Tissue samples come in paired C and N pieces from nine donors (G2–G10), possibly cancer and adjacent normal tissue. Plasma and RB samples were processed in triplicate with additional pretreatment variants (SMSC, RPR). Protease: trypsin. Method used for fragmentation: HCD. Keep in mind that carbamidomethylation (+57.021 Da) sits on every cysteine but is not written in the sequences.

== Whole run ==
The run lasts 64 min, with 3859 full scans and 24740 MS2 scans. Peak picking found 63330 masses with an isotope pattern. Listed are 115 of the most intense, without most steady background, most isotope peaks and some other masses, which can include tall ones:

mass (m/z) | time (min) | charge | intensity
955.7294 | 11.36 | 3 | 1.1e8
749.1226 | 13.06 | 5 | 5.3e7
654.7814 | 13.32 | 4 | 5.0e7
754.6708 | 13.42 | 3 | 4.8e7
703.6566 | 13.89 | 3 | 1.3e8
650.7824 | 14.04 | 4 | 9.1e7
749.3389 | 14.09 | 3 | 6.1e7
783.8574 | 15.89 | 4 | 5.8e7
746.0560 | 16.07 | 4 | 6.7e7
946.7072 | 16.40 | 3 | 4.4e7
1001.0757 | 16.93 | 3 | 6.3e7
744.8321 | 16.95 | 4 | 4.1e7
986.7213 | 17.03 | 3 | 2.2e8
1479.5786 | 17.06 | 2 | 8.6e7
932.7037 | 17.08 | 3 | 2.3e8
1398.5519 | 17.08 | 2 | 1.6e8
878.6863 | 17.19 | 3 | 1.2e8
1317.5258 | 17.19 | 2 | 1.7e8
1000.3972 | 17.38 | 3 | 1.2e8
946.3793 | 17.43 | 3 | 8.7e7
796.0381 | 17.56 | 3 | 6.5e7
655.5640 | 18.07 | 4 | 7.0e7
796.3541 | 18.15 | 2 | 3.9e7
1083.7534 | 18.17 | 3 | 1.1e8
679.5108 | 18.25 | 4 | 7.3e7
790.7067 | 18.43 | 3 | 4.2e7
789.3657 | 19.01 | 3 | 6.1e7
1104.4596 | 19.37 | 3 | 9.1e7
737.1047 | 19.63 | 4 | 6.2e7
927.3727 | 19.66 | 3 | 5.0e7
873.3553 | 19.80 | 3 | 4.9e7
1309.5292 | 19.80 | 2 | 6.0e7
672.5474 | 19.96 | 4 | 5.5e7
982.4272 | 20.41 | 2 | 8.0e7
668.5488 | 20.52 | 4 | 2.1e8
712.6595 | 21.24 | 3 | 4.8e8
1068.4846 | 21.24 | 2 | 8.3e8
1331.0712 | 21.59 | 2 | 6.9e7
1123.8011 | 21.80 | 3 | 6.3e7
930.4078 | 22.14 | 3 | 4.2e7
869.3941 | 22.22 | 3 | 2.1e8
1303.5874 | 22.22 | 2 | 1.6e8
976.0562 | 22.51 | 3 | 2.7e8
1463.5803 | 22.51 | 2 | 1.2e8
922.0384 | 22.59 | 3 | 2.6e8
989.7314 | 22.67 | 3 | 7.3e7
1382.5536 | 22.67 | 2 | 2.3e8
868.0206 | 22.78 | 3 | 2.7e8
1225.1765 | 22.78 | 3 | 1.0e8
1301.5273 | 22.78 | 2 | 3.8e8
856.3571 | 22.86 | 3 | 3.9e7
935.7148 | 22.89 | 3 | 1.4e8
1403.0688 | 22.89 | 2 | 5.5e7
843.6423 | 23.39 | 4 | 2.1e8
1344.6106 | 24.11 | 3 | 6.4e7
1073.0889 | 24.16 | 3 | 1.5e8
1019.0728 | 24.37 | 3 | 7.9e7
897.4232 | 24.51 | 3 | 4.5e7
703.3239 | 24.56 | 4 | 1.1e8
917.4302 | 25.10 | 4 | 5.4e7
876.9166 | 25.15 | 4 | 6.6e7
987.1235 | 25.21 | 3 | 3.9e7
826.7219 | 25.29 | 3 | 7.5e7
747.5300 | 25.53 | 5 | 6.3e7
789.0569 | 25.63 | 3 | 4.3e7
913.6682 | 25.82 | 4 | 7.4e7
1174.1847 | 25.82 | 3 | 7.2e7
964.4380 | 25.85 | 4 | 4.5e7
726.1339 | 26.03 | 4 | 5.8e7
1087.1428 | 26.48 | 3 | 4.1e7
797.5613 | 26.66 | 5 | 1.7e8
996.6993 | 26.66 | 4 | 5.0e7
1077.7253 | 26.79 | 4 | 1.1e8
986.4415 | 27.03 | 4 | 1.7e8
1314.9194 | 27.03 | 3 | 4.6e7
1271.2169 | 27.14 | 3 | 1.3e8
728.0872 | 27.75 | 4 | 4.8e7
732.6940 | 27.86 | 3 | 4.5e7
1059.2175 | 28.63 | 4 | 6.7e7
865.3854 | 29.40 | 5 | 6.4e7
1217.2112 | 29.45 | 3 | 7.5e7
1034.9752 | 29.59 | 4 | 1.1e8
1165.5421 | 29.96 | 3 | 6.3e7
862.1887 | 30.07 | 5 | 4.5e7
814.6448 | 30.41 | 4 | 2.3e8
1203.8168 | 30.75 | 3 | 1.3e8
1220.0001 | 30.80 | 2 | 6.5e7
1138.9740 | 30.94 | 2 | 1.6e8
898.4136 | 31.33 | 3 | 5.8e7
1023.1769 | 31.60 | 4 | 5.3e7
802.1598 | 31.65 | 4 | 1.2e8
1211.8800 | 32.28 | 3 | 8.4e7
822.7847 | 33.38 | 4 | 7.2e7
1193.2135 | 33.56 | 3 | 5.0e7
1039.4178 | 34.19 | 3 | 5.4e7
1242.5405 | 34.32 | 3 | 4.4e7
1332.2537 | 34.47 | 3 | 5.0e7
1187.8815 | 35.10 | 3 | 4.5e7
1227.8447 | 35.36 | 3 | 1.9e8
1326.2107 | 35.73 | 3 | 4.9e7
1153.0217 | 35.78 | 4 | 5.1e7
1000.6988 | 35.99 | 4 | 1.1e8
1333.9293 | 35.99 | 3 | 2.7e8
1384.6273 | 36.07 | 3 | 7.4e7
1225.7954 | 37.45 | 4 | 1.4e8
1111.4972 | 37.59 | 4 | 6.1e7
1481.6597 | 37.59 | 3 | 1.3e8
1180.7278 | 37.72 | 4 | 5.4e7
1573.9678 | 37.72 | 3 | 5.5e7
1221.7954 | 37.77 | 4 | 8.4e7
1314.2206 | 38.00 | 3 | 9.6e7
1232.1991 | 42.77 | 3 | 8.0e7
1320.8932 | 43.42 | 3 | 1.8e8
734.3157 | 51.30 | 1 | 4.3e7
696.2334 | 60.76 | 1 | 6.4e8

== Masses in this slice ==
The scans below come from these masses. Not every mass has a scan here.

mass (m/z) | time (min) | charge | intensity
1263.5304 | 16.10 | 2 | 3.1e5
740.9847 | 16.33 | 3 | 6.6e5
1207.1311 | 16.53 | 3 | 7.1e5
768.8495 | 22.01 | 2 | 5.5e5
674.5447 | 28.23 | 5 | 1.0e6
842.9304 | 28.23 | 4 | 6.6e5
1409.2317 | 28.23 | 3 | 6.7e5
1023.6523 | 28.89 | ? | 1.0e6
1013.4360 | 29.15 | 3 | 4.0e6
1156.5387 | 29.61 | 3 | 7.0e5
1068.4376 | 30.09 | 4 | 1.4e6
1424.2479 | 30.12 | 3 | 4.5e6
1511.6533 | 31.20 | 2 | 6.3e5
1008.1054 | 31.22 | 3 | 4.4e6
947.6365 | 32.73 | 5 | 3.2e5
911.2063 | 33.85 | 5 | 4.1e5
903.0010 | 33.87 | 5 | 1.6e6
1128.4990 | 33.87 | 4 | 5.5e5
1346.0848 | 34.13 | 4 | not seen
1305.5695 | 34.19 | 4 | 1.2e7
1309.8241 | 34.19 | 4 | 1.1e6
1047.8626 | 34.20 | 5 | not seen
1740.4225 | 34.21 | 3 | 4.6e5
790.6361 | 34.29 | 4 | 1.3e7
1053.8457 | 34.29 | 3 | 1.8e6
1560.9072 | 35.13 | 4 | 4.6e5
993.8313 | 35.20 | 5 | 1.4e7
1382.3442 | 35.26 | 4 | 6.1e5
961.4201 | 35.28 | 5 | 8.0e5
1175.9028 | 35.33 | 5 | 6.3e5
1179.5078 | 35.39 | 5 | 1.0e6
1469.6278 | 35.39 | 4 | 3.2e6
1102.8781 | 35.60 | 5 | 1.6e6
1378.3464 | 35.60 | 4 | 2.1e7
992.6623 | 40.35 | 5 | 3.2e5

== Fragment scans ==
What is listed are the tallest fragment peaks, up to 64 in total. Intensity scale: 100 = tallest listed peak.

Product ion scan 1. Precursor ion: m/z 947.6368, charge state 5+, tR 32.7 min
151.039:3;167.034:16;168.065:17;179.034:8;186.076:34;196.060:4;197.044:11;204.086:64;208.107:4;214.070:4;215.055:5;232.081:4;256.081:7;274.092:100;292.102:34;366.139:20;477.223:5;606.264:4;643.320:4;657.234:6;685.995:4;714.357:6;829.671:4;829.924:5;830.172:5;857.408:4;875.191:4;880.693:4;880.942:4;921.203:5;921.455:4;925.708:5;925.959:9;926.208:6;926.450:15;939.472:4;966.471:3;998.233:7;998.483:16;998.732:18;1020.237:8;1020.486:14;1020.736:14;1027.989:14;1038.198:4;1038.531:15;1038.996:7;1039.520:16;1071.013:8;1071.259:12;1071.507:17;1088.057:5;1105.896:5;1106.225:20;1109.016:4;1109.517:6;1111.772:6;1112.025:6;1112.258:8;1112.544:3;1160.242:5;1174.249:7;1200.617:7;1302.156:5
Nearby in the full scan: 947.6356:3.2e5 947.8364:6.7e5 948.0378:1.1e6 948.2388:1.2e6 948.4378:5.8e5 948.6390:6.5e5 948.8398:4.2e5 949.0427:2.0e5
Fragment assignments: no assignments
Potential peptides: not identified

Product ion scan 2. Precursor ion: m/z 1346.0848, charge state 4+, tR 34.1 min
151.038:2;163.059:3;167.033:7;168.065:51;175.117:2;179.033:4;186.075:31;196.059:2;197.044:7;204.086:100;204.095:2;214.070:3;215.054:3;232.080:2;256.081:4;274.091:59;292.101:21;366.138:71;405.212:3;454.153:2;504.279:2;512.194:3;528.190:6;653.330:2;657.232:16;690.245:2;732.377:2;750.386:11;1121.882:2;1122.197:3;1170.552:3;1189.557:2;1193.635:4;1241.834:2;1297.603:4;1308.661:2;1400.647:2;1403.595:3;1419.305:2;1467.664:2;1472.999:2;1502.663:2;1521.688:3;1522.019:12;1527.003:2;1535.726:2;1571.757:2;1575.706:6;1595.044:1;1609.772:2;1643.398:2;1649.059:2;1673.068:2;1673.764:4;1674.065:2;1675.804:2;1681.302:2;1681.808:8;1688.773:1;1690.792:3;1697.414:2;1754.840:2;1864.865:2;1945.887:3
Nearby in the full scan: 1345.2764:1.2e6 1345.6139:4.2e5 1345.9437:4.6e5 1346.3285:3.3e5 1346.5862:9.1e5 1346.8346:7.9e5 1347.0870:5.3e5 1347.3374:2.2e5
Fragment assignments: 653.330 (y6); 750.386 (y7 +P); 1403.595 (y13); 1502.663 (y14 +V); 1688.773 (y16 +SV); 405.212 (b3 +YIQ); 504.279 (b4 +V); 732.377 (y7-H2O); 168.065 (HexNAc-2H2O oxonium); 186.075 (HexNAc-H2O oxonium); 204.086 (HexNAc oxonium); 274.091 (NeuAc-H2O oxonium); 292.101 (NeuAc oxonium); 366.138 (HexHexNAc oxonium); 512.194 (HexHexNAcFuc oxonium); 528.190 (Hex2HexNAc oxonium); 657.232 (HexHexNAcNeuAc oxonium); 1681.808 (Y1++); 1754.840 (Y1+Fuc++)
Potential peptides:
* YIQVVYLHNNN[Glycan:HexNAc4Hex6Fuc1NeuAc1]ISVVGSSDFCPPGHNTK	90%

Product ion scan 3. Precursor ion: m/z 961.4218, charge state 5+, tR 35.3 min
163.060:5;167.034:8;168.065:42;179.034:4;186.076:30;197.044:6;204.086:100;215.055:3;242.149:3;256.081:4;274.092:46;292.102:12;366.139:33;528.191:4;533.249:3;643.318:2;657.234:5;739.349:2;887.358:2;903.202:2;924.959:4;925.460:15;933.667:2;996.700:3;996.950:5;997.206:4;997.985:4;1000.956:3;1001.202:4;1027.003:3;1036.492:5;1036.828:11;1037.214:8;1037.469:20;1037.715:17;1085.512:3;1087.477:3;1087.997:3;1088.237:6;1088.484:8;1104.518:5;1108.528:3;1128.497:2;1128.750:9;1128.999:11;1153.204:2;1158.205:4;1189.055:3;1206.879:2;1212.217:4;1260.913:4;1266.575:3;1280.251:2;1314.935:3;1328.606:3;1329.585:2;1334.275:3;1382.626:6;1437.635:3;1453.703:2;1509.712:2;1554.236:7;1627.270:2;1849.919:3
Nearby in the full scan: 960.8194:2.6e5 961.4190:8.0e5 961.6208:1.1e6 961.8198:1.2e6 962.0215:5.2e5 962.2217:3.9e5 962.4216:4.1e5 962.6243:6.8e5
Fragment assignments: no assignments
Potential peptides: none found

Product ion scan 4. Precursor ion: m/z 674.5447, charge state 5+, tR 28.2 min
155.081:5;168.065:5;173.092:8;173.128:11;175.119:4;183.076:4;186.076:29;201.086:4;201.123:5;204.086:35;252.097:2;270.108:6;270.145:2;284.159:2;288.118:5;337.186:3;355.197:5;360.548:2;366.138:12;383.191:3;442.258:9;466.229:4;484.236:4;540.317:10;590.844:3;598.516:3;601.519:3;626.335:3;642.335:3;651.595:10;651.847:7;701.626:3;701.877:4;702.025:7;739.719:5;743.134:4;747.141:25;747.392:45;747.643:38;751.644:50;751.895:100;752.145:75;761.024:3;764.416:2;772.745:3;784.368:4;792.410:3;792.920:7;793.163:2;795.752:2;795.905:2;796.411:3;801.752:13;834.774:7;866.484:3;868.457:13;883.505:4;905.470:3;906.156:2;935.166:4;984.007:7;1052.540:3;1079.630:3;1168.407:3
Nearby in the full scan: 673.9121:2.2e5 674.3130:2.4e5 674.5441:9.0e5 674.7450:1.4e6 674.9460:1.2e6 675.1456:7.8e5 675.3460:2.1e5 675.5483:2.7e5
Fragment assignments: 175.119 (y1 +R); 883.505 (y8); 442.258 (y8++); 1079.630 (y10 +PV); 540.317 (y10++); 360.548 (y10+++); 590.844 (y11++ +T); 764.416 (y14++ +PSY); 792.920 (y15++ +G); 984.007 (y19++); 1052.540 (y20++ +H); 702.025 (y20+++); 739.719 (y21+++ +L); 772.745 (y22+++ +V); 801.752 (y23+++ +S); 834.774 (y24+++ +V); 868.457 (y25+++ +T); 906.156 (y26+++ +I); 935.166 (y27+++ +S); 201.086 (b2 +EA); 288.118 (b3 +S); 866.484 (y8-NH3); 183.076 (b2-H2O); 270.108 (b3-H2O); 383.191 (b4-H2O); 484.236 (b5-H2O); 173.092 (a2); 168.065 (HexNAc-2H2O oxonium); 186.076 (HexNAc-H2O oxonium); 204.086 (HexNAc oxonium); 366.138 (HexHexNAc oxonium); 601.519 (Y0^5); 751.644 (Y0++++); 155.081 (int(GP)); 173.128 (int(SI-CO)); 201.123 (int(SI)); 751.895 (Y0++++ M+1); 752.145 (Y0++++ M+2)
Potential peptides:
* EASITVSVLHGTHSGPSYTPVPGSTRPIR with O-linked sugar of composition HexNAc1Hex1 (+365.132 Da) (unlocalised)	90%

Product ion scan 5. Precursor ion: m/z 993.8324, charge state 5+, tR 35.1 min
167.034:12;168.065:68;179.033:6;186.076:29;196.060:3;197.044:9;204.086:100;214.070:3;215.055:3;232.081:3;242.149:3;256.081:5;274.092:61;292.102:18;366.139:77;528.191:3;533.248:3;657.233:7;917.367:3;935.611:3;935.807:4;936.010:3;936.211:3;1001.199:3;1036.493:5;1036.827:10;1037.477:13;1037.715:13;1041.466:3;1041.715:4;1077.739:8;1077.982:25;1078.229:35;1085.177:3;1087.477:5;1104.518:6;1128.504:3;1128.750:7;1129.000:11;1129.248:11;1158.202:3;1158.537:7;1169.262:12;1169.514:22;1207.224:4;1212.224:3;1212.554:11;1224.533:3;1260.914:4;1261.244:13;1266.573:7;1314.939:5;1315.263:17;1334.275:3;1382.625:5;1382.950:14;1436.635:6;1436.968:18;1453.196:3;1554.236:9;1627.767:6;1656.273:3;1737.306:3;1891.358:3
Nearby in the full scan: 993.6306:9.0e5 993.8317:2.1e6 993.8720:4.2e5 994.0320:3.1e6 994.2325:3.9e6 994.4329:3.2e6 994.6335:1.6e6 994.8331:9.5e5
Fragment assignments: 533.248 (y4); 917.367 (y7 +SHC); 1087.477 (y9 +GI); 1224.533 (y10 +H); 242.149 (b2 +IQ); 168.065 (HexNAc-2H2O oxonium); 186.076 (HexNAc-H2O oxonium); 204.086 (HexNAc oxonium); 274.092 (NeuAc-H2O oxonium); 292.102 (NeuAc oxonium); 366.139 (HexHexNAc oxonium); 528.191 (Hex2HexNAc oxonium); 657.233 (HexHexNAcNeuAc oxonium); 1085.177 (Y1+Fuc+++); 1158.202 (Y3+++); 1212.224 (Y4+++); 1554.236 (Y1++); 1158.537 (Y3+++ M+1); 1212.554 (Y4+++ M+1)
Potential peptides:
* IQGEEIVFHDLN[Glycan:HexNAc4Hex5Fuc1NeuAc1]LTAHGISHCPTCR picked at isotope +1	90%

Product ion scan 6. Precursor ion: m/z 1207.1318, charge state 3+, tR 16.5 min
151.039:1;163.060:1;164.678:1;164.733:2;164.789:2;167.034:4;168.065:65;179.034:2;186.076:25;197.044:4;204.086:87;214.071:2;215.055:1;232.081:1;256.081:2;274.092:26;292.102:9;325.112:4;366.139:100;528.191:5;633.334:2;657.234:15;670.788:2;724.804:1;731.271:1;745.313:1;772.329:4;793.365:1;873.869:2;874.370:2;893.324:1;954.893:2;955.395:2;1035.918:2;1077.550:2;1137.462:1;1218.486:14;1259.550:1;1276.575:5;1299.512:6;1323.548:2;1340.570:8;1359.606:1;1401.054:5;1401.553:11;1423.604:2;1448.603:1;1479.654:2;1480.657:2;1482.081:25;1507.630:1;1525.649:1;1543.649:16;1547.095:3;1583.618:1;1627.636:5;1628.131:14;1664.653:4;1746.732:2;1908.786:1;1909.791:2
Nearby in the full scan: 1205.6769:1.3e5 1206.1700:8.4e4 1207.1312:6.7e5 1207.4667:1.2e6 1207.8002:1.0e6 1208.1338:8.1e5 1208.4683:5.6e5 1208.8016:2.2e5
Fragment assignments: no assignments
Potential peptides: unknown

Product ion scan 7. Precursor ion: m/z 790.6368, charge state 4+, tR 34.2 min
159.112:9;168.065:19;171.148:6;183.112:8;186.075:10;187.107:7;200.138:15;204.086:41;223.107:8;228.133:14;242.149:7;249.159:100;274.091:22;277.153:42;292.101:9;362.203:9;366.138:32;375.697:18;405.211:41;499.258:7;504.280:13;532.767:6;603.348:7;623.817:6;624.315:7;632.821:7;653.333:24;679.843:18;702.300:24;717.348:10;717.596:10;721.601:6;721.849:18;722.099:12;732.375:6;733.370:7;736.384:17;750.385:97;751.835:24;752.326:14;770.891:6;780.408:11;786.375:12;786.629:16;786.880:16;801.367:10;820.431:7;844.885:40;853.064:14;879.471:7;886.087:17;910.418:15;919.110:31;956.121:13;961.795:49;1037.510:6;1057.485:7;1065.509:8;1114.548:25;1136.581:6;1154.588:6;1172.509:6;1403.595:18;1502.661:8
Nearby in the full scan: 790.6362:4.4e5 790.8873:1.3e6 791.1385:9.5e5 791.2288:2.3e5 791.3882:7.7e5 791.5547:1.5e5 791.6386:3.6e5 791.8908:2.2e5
Fragment assignments: 362.203 (y3 +NTK); 499.258 (y4 +H); 653.333 (y6 +PG); 750.385 (y7 +P); 375.697 (y7++); 910.418 (y8 +C); 1057.485 (y9 +F); 1172.509 (y10 +D); 1403.595 (y13 +GSS); 702.300 (y13++); 1502.661 (y14 +V); 751.835 (y14++); 801.367 (y15++ +V); 844.885 (y16++ +S); 853.064 (y23+++); 886.087 (y24+++ +V); 919.110 (y25+++ +V); 961.795 (y26+++ +Q); 721.601 (y26++++); 277.153 (b2 +YI); 405.211 (b3 +Q); 504.280 (b4 +V); 603.348 (b5 +V); 679.843 (b11++); 736.384 (b12++ +I); 732.375 (y7-H2O); 770.891 (b13-H2O++); 820.431 (b14-H2O++); 249.159 (a2); 786.375 (prec-NH3++++); 159.112 (int(SV-CO)); 187.107 (int(SV)); 200.138 (int(QV-CO)); 228.133 (int(QV)); 242.149 (int(IQ)); 721.849 (y26++++ M+1); 722.099 (y26++++ M+2); 786.629 (prec-NH3++++ M+1); 786.880 (prec-NH3++++ M+2)
Potential peptides:
* YIQVVYLHNNNISVVGSSDFCPPGHNTK	99%

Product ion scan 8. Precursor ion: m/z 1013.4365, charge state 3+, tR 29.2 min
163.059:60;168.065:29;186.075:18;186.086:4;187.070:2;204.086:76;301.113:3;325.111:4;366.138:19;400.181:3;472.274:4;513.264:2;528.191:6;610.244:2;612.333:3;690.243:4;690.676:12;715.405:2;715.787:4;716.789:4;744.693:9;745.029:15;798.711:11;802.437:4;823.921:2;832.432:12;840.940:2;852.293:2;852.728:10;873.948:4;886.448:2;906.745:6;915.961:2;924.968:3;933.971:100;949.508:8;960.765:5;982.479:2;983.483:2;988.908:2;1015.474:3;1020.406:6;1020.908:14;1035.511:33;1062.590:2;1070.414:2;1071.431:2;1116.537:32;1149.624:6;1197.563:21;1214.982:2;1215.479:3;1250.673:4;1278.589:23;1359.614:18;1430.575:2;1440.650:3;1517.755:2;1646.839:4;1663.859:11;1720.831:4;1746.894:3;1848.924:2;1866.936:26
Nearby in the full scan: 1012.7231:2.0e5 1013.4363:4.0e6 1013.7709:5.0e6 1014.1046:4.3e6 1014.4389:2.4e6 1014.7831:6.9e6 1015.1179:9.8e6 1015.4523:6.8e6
Fragment assignments: 186.086 (b2 +NA); 301.113 (b3 +D); 400.181 (b4 +V); 513.264 (b5 +L); 612.333 (b6 +V); 982.479 (b10-H2O); 983.483 (b10-H2O M+1)
Potential peptides:
* NADVLVAESTPPGNDEPYTEQM[Oxidation]GNCGEK	60%

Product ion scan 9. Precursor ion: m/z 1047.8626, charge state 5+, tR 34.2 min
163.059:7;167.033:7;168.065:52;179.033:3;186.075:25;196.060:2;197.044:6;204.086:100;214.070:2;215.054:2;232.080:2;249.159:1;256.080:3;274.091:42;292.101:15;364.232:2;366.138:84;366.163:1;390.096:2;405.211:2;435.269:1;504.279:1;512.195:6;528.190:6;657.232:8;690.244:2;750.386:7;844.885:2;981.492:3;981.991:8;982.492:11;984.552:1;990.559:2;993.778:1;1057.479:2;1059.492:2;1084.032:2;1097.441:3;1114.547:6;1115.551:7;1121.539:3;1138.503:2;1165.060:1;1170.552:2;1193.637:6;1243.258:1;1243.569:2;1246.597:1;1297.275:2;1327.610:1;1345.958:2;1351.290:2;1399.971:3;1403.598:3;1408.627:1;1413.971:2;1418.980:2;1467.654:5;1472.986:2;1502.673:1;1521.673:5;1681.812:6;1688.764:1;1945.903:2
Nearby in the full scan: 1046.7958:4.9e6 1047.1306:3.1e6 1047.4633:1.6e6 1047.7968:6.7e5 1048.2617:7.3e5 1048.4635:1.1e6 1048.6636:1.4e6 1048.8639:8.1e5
Fragment assignments: 750.386 (y7); 1057.479 (y9 +FC); 1403.598 (y13); 1502.673 (y14 +V); 1688.764 (y16 +SV); 844.885 (y16++); 405.211 (b3 +YIQ); 504.279 (b4 +V); 249.159 (a2); 168.065 (HexNAc-2H2O oxonium); 186.075 (HexNAc-H2O oxonium); 204.086 (HexNAc oxonium); 274.091 (NeuAc-H2O oxonium); 292.101 (NeuAc oxonium); 366.138 (HexHexNAc oxonium); 528.190 (Hex2HexNAc oxonium); 657.232 (HexHexNAcNeuAc oxonium); 1121.539 (Y1+++); 1243.258 (Y3+++); 1297.275 (Y4+++); 1351.290 (Y5+++); 1681.812 (Y1++)
Potential peptides:
* YIQVVYLHNNNISVVGSSDFCPPGHNTK carrying about 2076 Da of N-glycan of unsettled composition	90%

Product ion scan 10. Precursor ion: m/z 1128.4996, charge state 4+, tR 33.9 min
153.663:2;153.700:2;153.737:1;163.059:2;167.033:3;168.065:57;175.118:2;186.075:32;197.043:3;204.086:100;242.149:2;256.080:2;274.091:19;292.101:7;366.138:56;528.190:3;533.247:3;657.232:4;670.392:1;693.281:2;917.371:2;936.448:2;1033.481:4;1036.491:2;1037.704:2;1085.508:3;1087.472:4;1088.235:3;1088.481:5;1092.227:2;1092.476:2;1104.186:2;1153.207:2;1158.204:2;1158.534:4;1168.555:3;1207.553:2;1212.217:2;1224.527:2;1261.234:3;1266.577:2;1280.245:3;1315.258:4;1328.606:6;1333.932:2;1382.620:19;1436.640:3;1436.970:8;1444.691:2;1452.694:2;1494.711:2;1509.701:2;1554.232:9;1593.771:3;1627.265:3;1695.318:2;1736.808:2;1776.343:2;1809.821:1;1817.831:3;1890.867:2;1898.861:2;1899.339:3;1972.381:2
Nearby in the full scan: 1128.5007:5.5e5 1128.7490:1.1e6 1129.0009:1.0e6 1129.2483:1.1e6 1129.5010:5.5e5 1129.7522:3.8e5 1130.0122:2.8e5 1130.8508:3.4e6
Fragment assignments: 175.118 (y1 +R); 533.247 (y4 +PTC); 693.281 (y5 +C); 917.371 (y7 +SH); 1087.472 (y9 +GI); 1224.527 (y10 +H); 1509.701 (y13 +LTA); 1736.808 (y15 +LN); 242.149 (b2 +IQ); 1168.555 (b10); 1036.491 (b9-NH3); 168.065 (HexNAc-2H2O oxonium); 186.075 (HexNAc-H2O oxonium); 204.086 (HexNAc oxonium); 366.138 (HexHexNAc oxonium); 528.190 (Hex2HexNAc oxonium); 1104.186 (Y2+++); 1158.204 (Y3+++); 1212.217 (Y4+++); 1452.694 (Y0++); 1554.232 (Y1++); 1627.265 (Y1+Fuc++); 1817.831 (Y4++); 1898.861 (Y5++); 1088.481 (y9 M+1); 1158.534 (Y3+++ M+1)
Potential peptides:
* IQGEEIVFHDLNLTAHGISHCPTCR with an N-glycan of about 1607 Da, composition not settled	90%

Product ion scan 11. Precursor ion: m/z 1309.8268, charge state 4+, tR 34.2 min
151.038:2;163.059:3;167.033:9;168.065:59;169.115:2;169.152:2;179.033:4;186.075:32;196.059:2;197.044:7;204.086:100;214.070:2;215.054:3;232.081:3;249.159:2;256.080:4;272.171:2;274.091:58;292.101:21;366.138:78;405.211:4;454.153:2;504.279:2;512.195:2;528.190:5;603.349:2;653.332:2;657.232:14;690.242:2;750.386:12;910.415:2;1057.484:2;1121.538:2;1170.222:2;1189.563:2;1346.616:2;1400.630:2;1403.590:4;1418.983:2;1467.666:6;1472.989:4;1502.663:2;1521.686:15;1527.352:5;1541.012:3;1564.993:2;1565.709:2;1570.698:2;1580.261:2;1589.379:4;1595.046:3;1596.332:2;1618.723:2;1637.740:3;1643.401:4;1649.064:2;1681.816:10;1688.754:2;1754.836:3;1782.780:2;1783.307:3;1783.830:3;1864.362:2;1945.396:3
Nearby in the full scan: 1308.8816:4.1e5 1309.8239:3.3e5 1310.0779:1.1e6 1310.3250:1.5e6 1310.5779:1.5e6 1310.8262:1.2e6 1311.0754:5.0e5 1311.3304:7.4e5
Fragment assignments: 653.332 (y6); 750.386 (y7 +P); 910.415 (y8 +C); 1057.484 (y9 +F); 1403.590 (y13); 1502.663 (y14 +V); 1688.754 (y16 +SV); 405.211 (b3 +YIQ); 504.279 (b4 +V); 603.349 (b5 +V); 1783.830 (y17-H2O); 249.159 (a2); 168.065 (HexNAc-2H2O oxonium); 186.075 (HexNAc-H2O oxonium); 204.086 (HexNAc oxonium); 366.138 (HexHexNAc oxonium); 512.195 (HexHexNAcFuc oxonium); 528.190 (Hex2HexNAc oxonium); 1121.538 (Y1+++); 1170.222 (Y1+Fuc+++); 1580.261 (Y0++); 1681.816 (Y1++); 1754.836 (Y1+Fuc++); 1864.362 (Y3++); 1945.396 (Y4++)
Potential peptides:
* YIQVVYLHNNNISVVGSSDFCPPGHNTK with an N-glycan of about 2077 Da, composition not settled	90%

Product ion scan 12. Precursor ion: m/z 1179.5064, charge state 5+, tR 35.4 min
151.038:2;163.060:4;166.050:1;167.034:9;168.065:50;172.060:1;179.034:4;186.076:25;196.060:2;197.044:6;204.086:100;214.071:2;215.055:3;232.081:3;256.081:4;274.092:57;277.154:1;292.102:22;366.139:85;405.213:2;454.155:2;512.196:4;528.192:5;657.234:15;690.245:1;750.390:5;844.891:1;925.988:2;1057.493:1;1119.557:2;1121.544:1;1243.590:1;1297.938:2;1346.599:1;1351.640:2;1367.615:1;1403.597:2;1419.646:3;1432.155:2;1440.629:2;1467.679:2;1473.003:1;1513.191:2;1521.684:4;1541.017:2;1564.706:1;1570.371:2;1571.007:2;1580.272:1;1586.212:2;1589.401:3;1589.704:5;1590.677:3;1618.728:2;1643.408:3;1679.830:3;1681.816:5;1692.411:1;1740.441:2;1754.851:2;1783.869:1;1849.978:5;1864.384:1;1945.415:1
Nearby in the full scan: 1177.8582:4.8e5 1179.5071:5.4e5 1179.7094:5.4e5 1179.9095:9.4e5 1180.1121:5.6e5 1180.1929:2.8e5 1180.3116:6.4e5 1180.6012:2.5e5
Fragment assignments: 750.390 (y7); 1057.493 (y9 +FC); 1346.599 (y12 +SSD); 1403.597 (y13 +G); 844.891 (y16++ +SVV); 277.154 (b2 +YI); 405.213 (b3 +Q); 1783.869 (y17-H2O); 168.065 (HexNAc-2H2O oxonium); 186.076 (HexNAc-H2O oxonium); 204.086 (HexNAc oxonium); 274.092 (NeuAc-H2O oxonium); 292.102 (NeuAc oxonium); 366.139 (HexHexNAc oxonium); 512.196 (HexHexNAcFuc oxonium); 528.192 (Hex2HexNAc oxonium); 657.234 (HexHexNAcNeuAc oxonium); 1121.544 (Y1+++); 1580.272 (Y0++); 1681.816 (Y1++); 1754.851 (Y1+Fuc++); 1864.384 (Y3++); 1945.415 (Y4++)
Potential peptides:
* YIQVVYLHNNNISVVGSSDFCPPGHNTK plus an N-glycan near 2733 Da; its composition is open, taking the precursor as the M+1 isotope peak	90%

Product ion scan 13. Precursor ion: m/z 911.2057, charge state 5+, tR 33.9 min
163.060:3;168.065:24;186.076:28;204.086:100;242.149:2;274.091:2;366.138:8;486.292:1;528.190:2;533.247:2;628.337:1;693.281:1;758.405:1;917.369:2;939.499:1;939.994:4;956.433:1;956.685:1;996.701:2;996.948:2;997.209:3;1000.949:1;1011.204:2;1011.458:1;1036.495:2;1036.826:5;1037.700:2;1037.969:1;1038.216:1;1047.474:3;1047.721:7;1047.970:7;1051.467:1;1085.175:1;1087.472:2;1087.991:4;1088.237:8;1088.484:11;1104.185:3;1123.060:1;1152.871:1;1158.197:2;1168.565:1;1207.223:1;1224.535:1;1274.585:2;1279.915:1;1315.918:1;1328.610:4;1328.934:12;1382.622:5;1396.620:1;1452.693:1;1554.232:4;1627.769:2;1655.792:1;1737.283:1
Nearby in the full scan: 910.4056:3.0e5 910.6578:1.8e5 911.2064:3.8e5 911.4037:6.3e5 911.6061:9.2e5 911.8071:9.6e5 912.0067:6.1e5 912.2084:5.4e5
Fragment assignments: 533.247 (y4); 693.281 (y5 +C); 917.369 (y7 +SH); 1087.472 (y9 +GI); 1224.535 (y10 +H); 1396.620 (y12 +TA); 242.149 (b2 +IQ); 1168.565 (b10); 1036.495 (b9-NH3); 168.065 (HexNAc-2H2O oxonium); 186.076 (HexNAc-H2O oxonium); 204.086 (HexNAc oxonium); 366.138 (HexHexNAc oxonium); 528.190 (Hex2HexNAc oxonium); 1085.175 (Y1+Fuc+++); 1104.185 (Y2+++); 1152.871 (Y2+Fuc+++); 1158.197 (Y3+++); 1452.693 (Y0++); 1554.232 (Y1++); 1655.792 (Y2++)
Potential peptides:
* IQGEEIVFHDLN[Glycan:HexNAc5Hex3Fuc1]LTAHGISHCPTCR	90%

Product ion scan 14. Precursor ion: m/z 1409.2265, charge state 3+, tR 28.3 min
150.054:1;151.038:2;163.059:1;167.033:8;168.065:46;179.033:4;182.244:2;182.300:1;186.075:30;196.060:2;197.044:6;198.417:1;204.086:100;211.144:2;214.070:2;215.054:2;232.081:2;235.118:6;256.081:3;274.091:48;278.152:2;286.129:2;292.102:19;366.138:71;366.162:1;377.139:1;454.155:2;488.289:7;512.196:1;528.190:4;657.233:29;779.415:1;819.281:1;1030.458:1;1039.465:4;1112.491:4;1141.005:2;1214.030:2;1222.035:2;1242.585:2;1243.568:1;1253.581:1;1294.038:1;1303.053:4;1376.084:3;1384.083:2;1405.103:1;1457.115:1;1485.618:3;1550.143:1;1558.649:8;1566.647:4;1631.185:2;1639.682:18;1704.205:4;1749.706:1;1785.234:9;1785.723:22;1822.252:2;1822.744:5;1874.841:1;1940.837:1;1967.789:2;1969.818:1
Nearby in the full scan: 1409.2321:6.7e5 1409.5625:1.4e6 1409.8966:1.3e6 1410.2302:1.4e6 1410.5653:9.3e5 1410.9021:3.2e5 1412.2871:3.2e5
Fragment assignments: 278.152 (y2 +MK); 488.289 (y4 +PL); 779.415 (y6 +YQ); 235.118 (b2 +HP); 377.139 (b3-H2O); 168.065 (HexNAc-2H2O oxonium); 186.075 (HexNAc-H2O oxonium); 204.086 (HexNAc oxonium); 274.091 (NeuAc-H2O oxonium); 292.102 (NeuAc oxonium); 366.138 (HexHexNAc oxonium); 512.196 (HexHexNAcFuc oxonium); 528.190 (Hex2HexNAc oxonium); 657.233 (HexHexNAcNeuAc oxonium); 1039.465 (Y1++); 1112.491 (Y1+Fuc++); 1141.005 (Y2++); 1214.030 (Y2+Fuc++); 1222.035 (Y3++); 1303.053 (Y4++); 1384.083 (Y5++); 1874.841 (Y0); 211.144 (int(PL))
Potential peptides:
* HPCN[Glycan:HexNAc4Hex5Fuc1NeuAc2]ITEEDYQPLMK	90%

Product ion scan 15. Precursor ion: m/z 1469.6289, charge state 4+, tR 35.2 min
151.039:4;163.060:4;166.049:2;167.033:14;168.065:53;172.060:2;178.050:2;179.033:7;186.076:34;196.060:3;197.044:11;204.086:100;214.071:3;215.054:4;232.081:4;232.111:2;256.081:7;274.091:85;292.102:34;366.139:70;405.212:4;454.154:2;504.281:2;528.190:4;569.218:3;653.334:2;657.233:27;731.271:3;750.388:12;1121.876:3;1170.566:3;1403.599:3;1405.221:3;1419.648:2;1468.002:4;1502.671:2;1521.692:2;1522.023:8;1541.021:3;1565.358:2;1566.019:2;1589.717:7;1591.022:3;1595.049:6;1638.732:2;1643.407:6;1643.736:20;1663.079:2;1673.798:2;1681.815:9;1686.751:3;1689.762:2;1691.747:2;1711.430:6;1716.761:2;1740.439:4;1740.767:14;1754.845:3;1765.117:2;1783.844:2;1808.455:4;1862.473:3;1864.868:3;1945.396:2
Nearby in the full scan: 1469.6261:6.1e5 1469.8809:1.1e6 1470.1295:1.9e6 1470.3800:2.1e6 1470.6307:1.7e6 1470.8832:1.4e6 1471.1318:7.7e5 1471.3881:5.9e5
Fragment assignments: 653.334 (y6); 750.388 (y7 +P); 1403.599 (y13); 1502.671 (y14 +V); 405.212 (b3 +YIQ); 504.281 (b4 +V); 1783.844 (y17-H2O); 168.065 (HexNAc-2H2O oxonium); 186.076 (HexNAc-H2O oxonium); 204.086 (HexNAc oxonium); 274.091 (NeuAc-H2O oxonium); 292.102 (NeuAc oxonium); 366.139 (HexHexNAc oxonium); 528.190 (Hex2HexNAc oxonium); 657.233 (HexHexNAcNeuAc oxonium); 1681.815 (Y1++); 1754.845 (Y1+Fuc++); 1945.396 (Y4++)
Potential peptides:
* YIQVVYLHNNN[Glycan:HexNAc5Hex6Fuc1NeuAc2]ISVVGSSDFCPPGHNTK	90%

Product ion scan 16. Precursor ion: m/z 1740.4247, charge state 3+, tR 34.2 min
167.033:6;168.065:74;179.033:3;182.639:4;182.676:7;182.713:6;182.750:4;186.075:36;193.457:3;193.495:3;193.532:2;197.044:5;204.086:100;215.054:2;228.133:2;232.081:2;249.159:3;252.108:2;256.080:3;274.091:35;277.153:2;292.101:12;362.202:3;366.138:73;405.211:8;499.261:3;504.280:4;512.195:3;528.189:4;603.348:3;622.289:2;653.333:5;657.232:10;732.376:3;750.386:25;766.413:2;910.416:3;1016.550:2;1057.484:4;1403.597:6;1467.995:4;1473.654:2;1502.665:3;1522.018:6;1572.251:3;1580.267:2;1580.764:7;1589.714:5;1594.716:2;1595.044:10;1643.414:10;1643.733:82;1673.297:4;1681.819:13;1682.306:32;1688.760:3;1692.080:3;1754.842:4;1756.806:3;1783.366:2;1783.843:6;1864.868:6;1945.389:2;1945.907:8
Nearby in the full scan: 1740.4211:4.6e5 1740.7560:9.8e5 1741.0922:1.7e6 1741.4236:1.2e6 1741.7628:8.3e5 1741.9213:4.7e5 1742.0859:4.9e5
Fragment assignments: 362.202 (y3 +NTK); 499.261 (y4 +H); 653.333 (y6 +PG); 750.386 (y7 +P); 910.416 (y8 +C); 1057.484 (y9 +F); 1403.597 (y13); 1502.665 (y14 +V); 1688.760 (y16 +SV); 277.153 (b2 +YI); 405.211 (b3 +Q); 504.280 (b4 +V); 603.348 (b5 +V); 766.413 (b6 +Y); 1016.550 (b8 +LH); 732.376 (y7-H2O); 1783.843 (y17-H2O); 249.159 (a2); 168.065 (HexNAc-2H2O oxonium); 186.075 (HexNAc-H2O oxonium); 204.086 (HexNAc oxonium); 274.091 (NeuAc-H2O oxonium); 292.101 (NeuAc oxonium); 366.138 (HexHexNAc oxonium); 512.195 (HexHexNAcFuc oxonium); 528.189 (Hex2HexNAc oxonium); 657.232 (HexHexNAcNeuAc oxonium); 1580.267 (Y0++); 1754.842 (Y1+Fuc++); 1945.389 (Y4++); 228.133 (int(QV)); 252.108 (int(HN)); 1580.764 (Y0++ M+1); 1945.907 (Y4++ M+1)
Potential peptides:
* YIQVVYLHNNN[Glycan:HexNAc4Hex5Fuc1NeuAc1]ISVVGSSDFCPPGHNTK	90%

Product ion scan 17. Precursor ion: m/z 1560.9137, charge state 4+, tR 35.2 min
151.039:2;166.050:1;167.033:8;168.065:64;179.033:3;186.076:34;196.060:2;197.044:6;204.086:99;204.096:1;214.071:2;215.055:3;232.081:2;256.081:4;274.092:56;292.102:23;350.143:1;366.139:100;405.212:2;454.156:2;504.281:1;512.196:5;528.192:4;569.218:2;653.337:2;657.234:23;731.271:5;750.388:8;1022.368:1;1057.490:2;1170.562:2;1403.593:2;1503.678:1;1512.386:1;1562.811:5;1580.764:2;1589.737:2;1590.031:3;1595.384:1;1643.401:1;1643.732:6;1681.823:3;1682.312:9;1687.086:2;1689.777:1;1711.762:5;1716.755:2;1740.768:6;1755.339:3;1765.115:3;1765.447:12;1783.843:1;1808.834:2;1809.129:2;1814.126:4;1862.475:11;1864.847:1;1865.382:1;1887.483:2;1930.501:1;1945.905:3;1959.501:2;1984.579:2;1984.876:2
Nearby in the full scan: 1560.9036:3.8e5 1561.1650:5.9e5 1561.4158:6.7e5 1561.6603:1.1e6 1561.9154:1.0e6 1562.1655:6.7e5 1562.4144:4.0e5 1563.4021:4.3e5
Fragment assignments: no assignments
Potential peptides: not identified

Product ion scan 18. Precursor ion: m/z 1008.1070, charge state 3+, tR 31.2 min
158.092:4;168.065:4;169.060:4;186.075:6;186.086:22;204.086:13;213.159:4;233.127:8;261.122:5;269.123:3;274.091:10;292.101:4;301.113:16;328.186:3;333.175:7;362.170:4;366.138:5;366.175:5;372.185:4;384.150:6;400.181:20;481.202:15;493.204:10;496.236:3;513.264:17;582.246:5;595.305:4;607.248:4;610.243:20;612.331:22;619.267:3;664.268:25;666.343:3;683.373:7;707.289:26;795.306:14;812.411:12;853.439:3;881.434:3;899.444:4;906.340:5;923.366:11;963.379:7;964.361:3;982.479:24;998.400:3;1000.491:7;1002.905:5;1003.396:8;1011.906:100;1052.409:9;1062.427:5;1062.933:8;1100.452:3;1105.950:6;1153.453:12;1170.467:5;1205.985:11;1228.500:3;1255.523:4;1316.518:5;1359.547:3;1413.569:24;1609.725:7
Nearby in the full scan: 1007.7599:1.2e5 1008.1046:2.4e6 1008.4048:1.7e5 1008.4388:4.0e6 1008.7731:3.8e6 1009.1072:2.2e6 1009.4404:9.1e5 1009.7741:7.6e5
Fragment assignments: 333.175 (y3 +GEK); 493.204 (y4 +C); 607.248 (y5 +N); 664.268 (y6 +G); 795.306 (y7 +M); 923.366 (y8 +Q); 1052.409 (y9 +E); 1153.453 (y10 +T); 1316.518 (y11 +Y); 1413.569 (y12 +P); 707.289 (y12++); 963.379 (y17++); 1011.906 (y18++ +P); 1062.427 (y19++ +T); 1105.950 (y20++ +S); 1170.467 (y21++ +E); 1205.985 (y22++ +A); 1255.523 (y23++ +V); 186.086 (b2 +NA); 301.113 (b3 +D); 400.181 (b4 +V); 513.264 (b5 +L); 612.331 (b6 +V); 683.373 (b7 +A); 812.411 (b8 +E); 899.444 (b9 +S); 1000.491 (b10 +T); 1609.725 (b16); 906.340 (y8-NH3); 1002.905 (y18-H2O++); 1003.396 (y18-NH3++); 169.060 (b2-NH3); 496.236 (b5-NH3); 595.305 (b6-NH3); 666.343 (b7-NH3); 881.434 (b9-H2O); 982.479 (b10-H2O); 158.092 (a2); 372.185 (a4); 213.159 (int(VL)); 233.127 (int(PY-CO)); 261.122 (int(PY)); 269.123 (int(PGN)); 328.186 (int(DVL)); 362.170 (int(PYT)); 366.175 (int(PPGN)); 384.150 (int(PGND)); 481.202 (int(PPGND)); 610.243 (int(PPGNDE)); 619.267 (int(PYTEQ)); 1062.933 (y19++ M+1)
Potential peptides:
* NADVLVAESTPPGNDEPYTEQMGNCGEK	99%

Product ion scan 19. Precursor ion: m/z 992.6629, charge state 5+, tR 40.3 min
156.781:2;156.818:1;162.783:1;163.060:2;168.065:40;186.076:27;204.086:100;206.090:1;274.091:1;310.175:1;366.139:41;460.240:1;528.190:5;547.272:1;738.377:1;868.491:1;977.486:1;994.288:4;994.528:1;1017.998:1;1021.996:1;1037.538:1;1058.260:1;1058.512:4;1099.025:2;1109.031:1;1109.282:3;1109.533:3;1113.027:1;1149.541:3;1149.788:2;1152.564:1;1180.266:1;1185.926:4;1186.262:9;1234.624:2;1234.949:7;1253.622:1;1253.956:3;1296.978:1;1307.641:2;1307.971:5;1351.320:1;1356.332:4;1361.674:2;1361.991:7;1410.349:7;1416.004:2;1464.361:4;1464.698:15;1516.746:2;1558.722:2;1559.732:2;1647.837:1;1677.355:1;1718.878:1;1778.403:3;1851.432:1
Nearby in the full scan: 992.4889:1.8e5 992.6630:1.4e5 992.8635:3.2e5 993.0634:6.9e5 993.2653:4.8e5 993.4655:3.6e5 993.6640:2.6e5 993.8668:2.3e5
Fragment assignments: no assignments
Potential peptides: not identified

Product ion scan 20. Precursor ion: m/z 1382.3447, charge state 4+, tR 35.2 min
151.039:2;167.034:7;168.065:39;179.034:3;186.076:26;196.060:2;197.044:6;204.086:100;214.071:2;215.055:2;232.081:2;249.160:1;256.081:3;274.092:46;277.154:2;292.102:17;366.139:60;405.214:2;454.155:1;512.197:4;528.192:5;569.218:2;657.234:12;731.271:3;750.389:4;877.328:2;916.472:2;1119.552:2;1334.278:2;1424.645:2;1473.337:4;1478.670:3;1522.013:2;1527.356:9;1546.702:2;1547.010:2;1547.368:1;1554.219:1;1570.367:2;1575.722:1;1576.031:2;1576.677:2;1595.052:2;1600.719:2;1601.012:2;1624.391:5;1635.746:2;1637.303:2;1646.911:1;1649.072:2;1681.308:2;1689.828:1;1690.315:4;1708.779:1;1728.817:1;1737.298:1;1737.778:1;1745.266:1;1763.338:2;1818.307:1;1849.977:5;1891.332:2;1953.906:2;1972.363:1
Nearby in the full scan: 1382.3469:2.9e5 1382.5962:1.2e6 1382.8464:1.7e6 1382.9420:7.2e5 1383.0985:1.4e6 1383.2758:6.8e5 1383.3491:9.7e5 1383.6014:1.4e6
Fragment assignments: no assignments
Potential peptides: no confident match

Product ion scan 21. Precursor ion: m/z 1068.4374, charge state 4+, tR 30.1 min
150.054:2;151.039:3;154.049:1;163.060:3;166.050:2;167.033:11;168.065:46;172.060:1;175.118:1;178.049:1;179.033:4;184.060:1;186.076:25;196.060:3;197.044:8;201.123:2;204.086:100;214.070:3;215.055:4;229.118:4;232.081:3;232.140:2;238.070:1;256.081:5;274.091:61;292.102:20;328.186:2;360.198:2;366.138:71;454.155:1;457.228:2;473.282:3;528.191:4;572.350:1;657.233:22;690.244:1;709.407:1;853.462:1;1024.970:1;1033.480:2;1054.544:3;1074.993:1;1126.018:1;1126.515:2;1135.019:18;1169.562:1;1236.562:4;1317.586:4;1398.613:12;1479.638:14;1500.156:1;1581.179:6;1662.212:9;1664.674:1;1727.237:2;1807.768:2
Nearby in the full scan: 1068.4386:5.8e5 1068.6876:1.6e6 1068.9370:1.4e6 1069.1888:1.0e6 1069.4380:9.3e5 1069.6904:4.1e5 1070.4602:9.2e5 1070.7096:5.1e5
Fragment assignments: 175.118 (y1 +R); 232.140 (y2 +G); 360.198 (y3 +Q); 473.282 (y4 +L); 572.350 (y5 +V); 709.407 (y6 +H); 853.462 (y8 +GS); 1054.544 (y10 +SN); 1169.562 (y11 +D); 229.118 (b2 +DI); 328.186 (b3 +V); 457.228 (b4 +E); 201.123 (a2); 168.065 (HexNAc-2H2O oxonium); 186.076 (HexNAc-H2O oxonium); 204.086 (HexNAc oxonium); 274.091 (NeuAc-H2O oxonium); 292.102 (NeuAc oxonium); 366.138 (HexHexNAc oxonium); 528.191 (Hex2HexNAc oxonium); 657.233 (HexHexNAcNeuAc oxonium); 1033.480 (Y0++); 1135.019 (Y1++); 1236.562 (Y2++); 1317.586 (Y3++); 1398.613 (Y4++); 1479.638 (Y5++)
Potential peptides:
* DIVEYYNDSNGSHVLQGR and an N-glycan of composition HexNAc4Hex5NeuAc2 (+2204.772 Da), position not fixed by the fragments	90%

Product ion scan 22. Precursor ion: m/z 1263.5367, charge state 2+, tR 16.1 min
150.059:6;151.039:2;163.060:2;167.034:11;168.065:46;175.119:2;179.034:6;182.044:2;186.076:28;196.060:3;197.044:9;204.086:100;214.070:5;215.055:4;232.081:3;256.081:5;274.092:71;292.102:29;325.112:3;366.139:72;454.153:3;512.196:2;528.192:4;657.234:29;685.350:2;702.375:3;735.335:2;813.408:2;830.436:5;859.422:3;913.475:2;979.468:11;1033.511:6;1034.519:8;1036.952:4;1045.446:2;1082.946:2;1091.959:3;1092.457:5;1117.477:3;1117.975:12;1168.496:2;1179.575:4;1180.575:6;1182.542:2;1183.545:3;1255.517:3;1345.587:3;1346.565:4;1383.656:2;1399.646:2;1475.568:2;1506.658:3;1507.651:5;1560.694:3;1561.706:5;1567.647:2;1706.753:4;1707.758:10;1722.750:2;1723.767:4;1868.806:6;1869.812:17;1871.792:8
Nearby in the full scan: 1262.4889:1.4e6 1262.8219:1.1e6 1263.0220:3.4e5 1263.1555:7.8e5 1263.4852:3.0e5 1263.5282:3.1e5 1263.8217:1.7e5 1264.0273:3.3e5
Fragment assignments: 175.119 (y1 +R); 735.335 (y8); 1091.959 (y20++); 1082.946 (y20-H2O++); 1092.457 (y20++ M+1)
Potential peptides:
* SQQPYNNQGQQQNM[Oxidation]ESSGSQGGR	30%

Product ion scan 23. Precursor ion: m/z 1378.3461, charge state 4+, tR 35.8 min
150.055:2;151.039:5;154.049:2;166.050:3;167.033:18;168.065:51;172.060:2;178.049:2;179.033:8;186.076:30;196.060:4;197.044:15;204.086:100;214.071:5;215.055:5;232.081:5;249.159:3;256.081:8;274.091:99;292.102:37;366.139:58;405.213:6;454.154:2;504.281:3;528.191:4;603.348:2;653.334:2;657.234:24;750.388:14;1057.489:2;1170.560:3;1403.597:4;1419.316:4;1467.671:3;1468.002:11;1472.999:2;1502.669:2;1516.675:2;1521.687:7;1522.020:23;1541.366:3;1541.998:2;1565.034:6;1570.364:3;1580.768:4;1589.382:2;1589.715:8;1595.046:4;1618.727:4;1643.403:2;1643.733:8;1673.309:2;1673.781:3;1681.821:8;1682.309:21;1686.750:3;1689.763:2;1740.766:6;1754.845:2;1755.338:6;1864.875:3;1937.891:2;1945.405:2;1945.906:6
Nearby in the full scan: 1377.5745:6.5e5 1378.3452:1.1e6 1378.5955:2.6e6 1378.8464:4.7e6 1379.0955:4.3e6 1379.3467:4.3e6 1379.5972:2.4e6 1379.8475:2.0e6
Fragment assignments: 653.334 (y6); 750.388 (y7 +P); 1057.489 (y9 +FC); 1403.597 (y13); 1502.669 (y14 +V); 405.213 (b3 +YIQ); 504.281 (b4 +V); 603.348 (b5 +V); 249.159 (a2); 168.065 (HexNAc-2H2O oxonium); 186.076 (HexNAc-H2O oxonium); 204.086 (HexNAc oxonium); 274.091 (NeuAc-H2O oxonium); 292.102 (NeuAc oxonium); 366.139 (HexHexNAc oxonium); 528.191 (Hex2HexNAc oxonium); 657.234 (HexHexNAcNeuAc oxonium); 1681.821 (Y1++); 1754.845 (Y1+Fuc++); 1945.405 (Y4++); 1682.309 (Y1++ M+1); 1755.338 (Y1+Fuc++ M+1); 1945.906 (Y4++ M+1)
Potential peptides:
* YIQVVYLHNNN[Glycan:HexNAc4Hex5Fuc1NeuAc2]ISVVGSSDFCPPGHNTK	90%

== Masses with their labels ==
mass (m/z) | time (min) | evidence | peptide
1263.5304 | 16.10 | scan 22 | SQQPYNNQGQQQNM[Oxidation]ESSGSQGGR (only a guess)
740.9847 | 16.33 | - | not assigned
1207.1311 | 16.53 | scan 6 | not assigned
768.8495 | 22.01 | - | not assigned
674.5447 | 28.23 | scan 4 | EASITVSVLHGTHSGPSYTPVPGSTRPIR with O-linked sugar of composition HexNAc1Hex1 (+365.132 Da) (unlocalised)
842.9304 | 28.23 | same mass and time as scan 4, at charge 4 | EASITVSVLHGTHSGPSYTPVPGSTRPIR with O-linked sugar of composition HexNAc1Hex1 (+365.132 Da); the site is not settled
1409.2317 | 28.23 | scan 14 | HPCN[Glycan:HexNAc4Hex5Fuc1NeuAc2]ITEEDYQPLMK
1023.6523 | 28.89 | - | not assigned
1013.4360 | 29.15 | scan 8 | NADVLVAESTPPGNDEPYTEQM[Oxidation]GNCGEK (uncertain)
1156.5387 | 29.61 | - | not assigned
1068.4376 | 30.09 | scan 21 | DIVEYYNDSNGSHVLQGR plus an N-glycan of composition HexNAc4Hex5NeuAc2 (+2204.772 Da), site not determined
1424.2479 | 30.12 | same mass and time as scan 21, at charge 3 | DIVEYYNDSNGSHVLQGR with an N-glycan of composition HexNAc4Hex5NeuAc2 (+2204.772 Da) (unlocalised)
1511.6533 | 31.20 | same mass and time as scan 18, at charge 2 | NADVLVAESTPPGNDEPYTEQMGNCGEK
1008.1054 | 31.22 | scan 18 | NADVLVAESTPPGNDEPYTEQMGNCGEK
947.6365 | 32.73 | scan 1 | not assigned
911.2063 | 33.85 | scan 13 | IQGEEIVFHDLN[Glycan:HexNAc5Hex3Fuc1]LTAHGISHCPTCR
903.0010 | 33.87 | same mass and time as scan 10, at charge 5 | IQGEEIVFHDLNLTAHGISHCPTCR, glycosylated (about 1607 Da of glycan, composition uncertain)
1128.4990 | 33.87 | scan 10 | IQGEEIVFHDLNLTAHGISHCPTCR, glycosylated (about 1607 Da of glycan, composition uncertain)
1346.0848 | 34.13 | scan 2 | YIQVVYLHNNN[Glycan:HexNAc4Hex6Fuc1NeuAc1]ISVVGSSDFCPPGHNTK
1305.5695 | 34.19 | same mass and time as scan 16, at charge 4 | YIQVVYLHNNN[Glycan:HexNAc4Hex5Fuc1NeuAc1]ISVVGSSDFCPPGHNTK
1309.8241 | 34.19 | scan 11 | YIQVVYLHNNNISVVGSSDFCPPGHNTK, glycosylated (about 2077 Da of glycan, composition uncertain)
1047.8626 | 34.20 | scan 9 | YIQVVYLHNNNISVVGSSDFCPPGHNTK carrying about 2076 Da of N-glycan of unsettled composition
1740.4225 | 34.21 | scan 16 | YIQVVYLHNNN[Glycan:HexNAc4Hex5Fuc1NeuAc1]ISVVGSSDFCPPGHNTK
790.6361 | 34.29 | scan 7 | YIQVVYLHNNNISVVGSSDFCPPGHNTK
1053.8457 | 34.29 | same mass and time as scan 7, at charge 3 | YIQVVYLHNNNISVVGSSDFCPPGHNTK
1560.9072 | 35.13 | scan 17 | not assigned
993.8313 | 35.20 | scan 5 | IQGEEIVFHDLN[Glycan:HexNAc4Hex5Fuc1NeuAc1]LTAHGISHCPTCR picked at isotope +1
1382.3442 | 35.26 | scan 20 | not assigned
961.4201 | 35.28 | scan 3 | not assigned
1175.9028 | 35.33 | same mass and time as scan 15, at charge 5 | YIQVVYLHNNN[Glycan:HexNAc5Hex6Fuc1NeuAc2]ISVVGSSDFCPPGHNTK
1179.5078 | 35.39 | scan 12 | YIQVVYLHNNNISVVGSSDFCPPGHNTK, glycosylated (about 2733 Da of glycan, composition uncertain), taking the precursor as the M+1 isotope peak
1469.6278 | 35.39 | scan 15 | YIQVVYLHNNN[Glycan:HexNAc5Hex6Fuc1NeuAc2]ISVVGSSDFCPPGHNTK
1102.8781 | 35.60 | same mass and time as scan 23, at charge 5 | YIQVVYLHNNN[Glycan:HexNAc4Hex5Fuc1NeuAc2]ISVVGSSDFCPPGHNTK
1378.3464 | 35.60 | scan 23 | YIQVVYLHNNN[Glycan:HexNAc4Hex5Fuc1NeuAc2]ISVVGSSDFCPPGHNTK
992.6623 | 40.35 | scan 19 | not assigned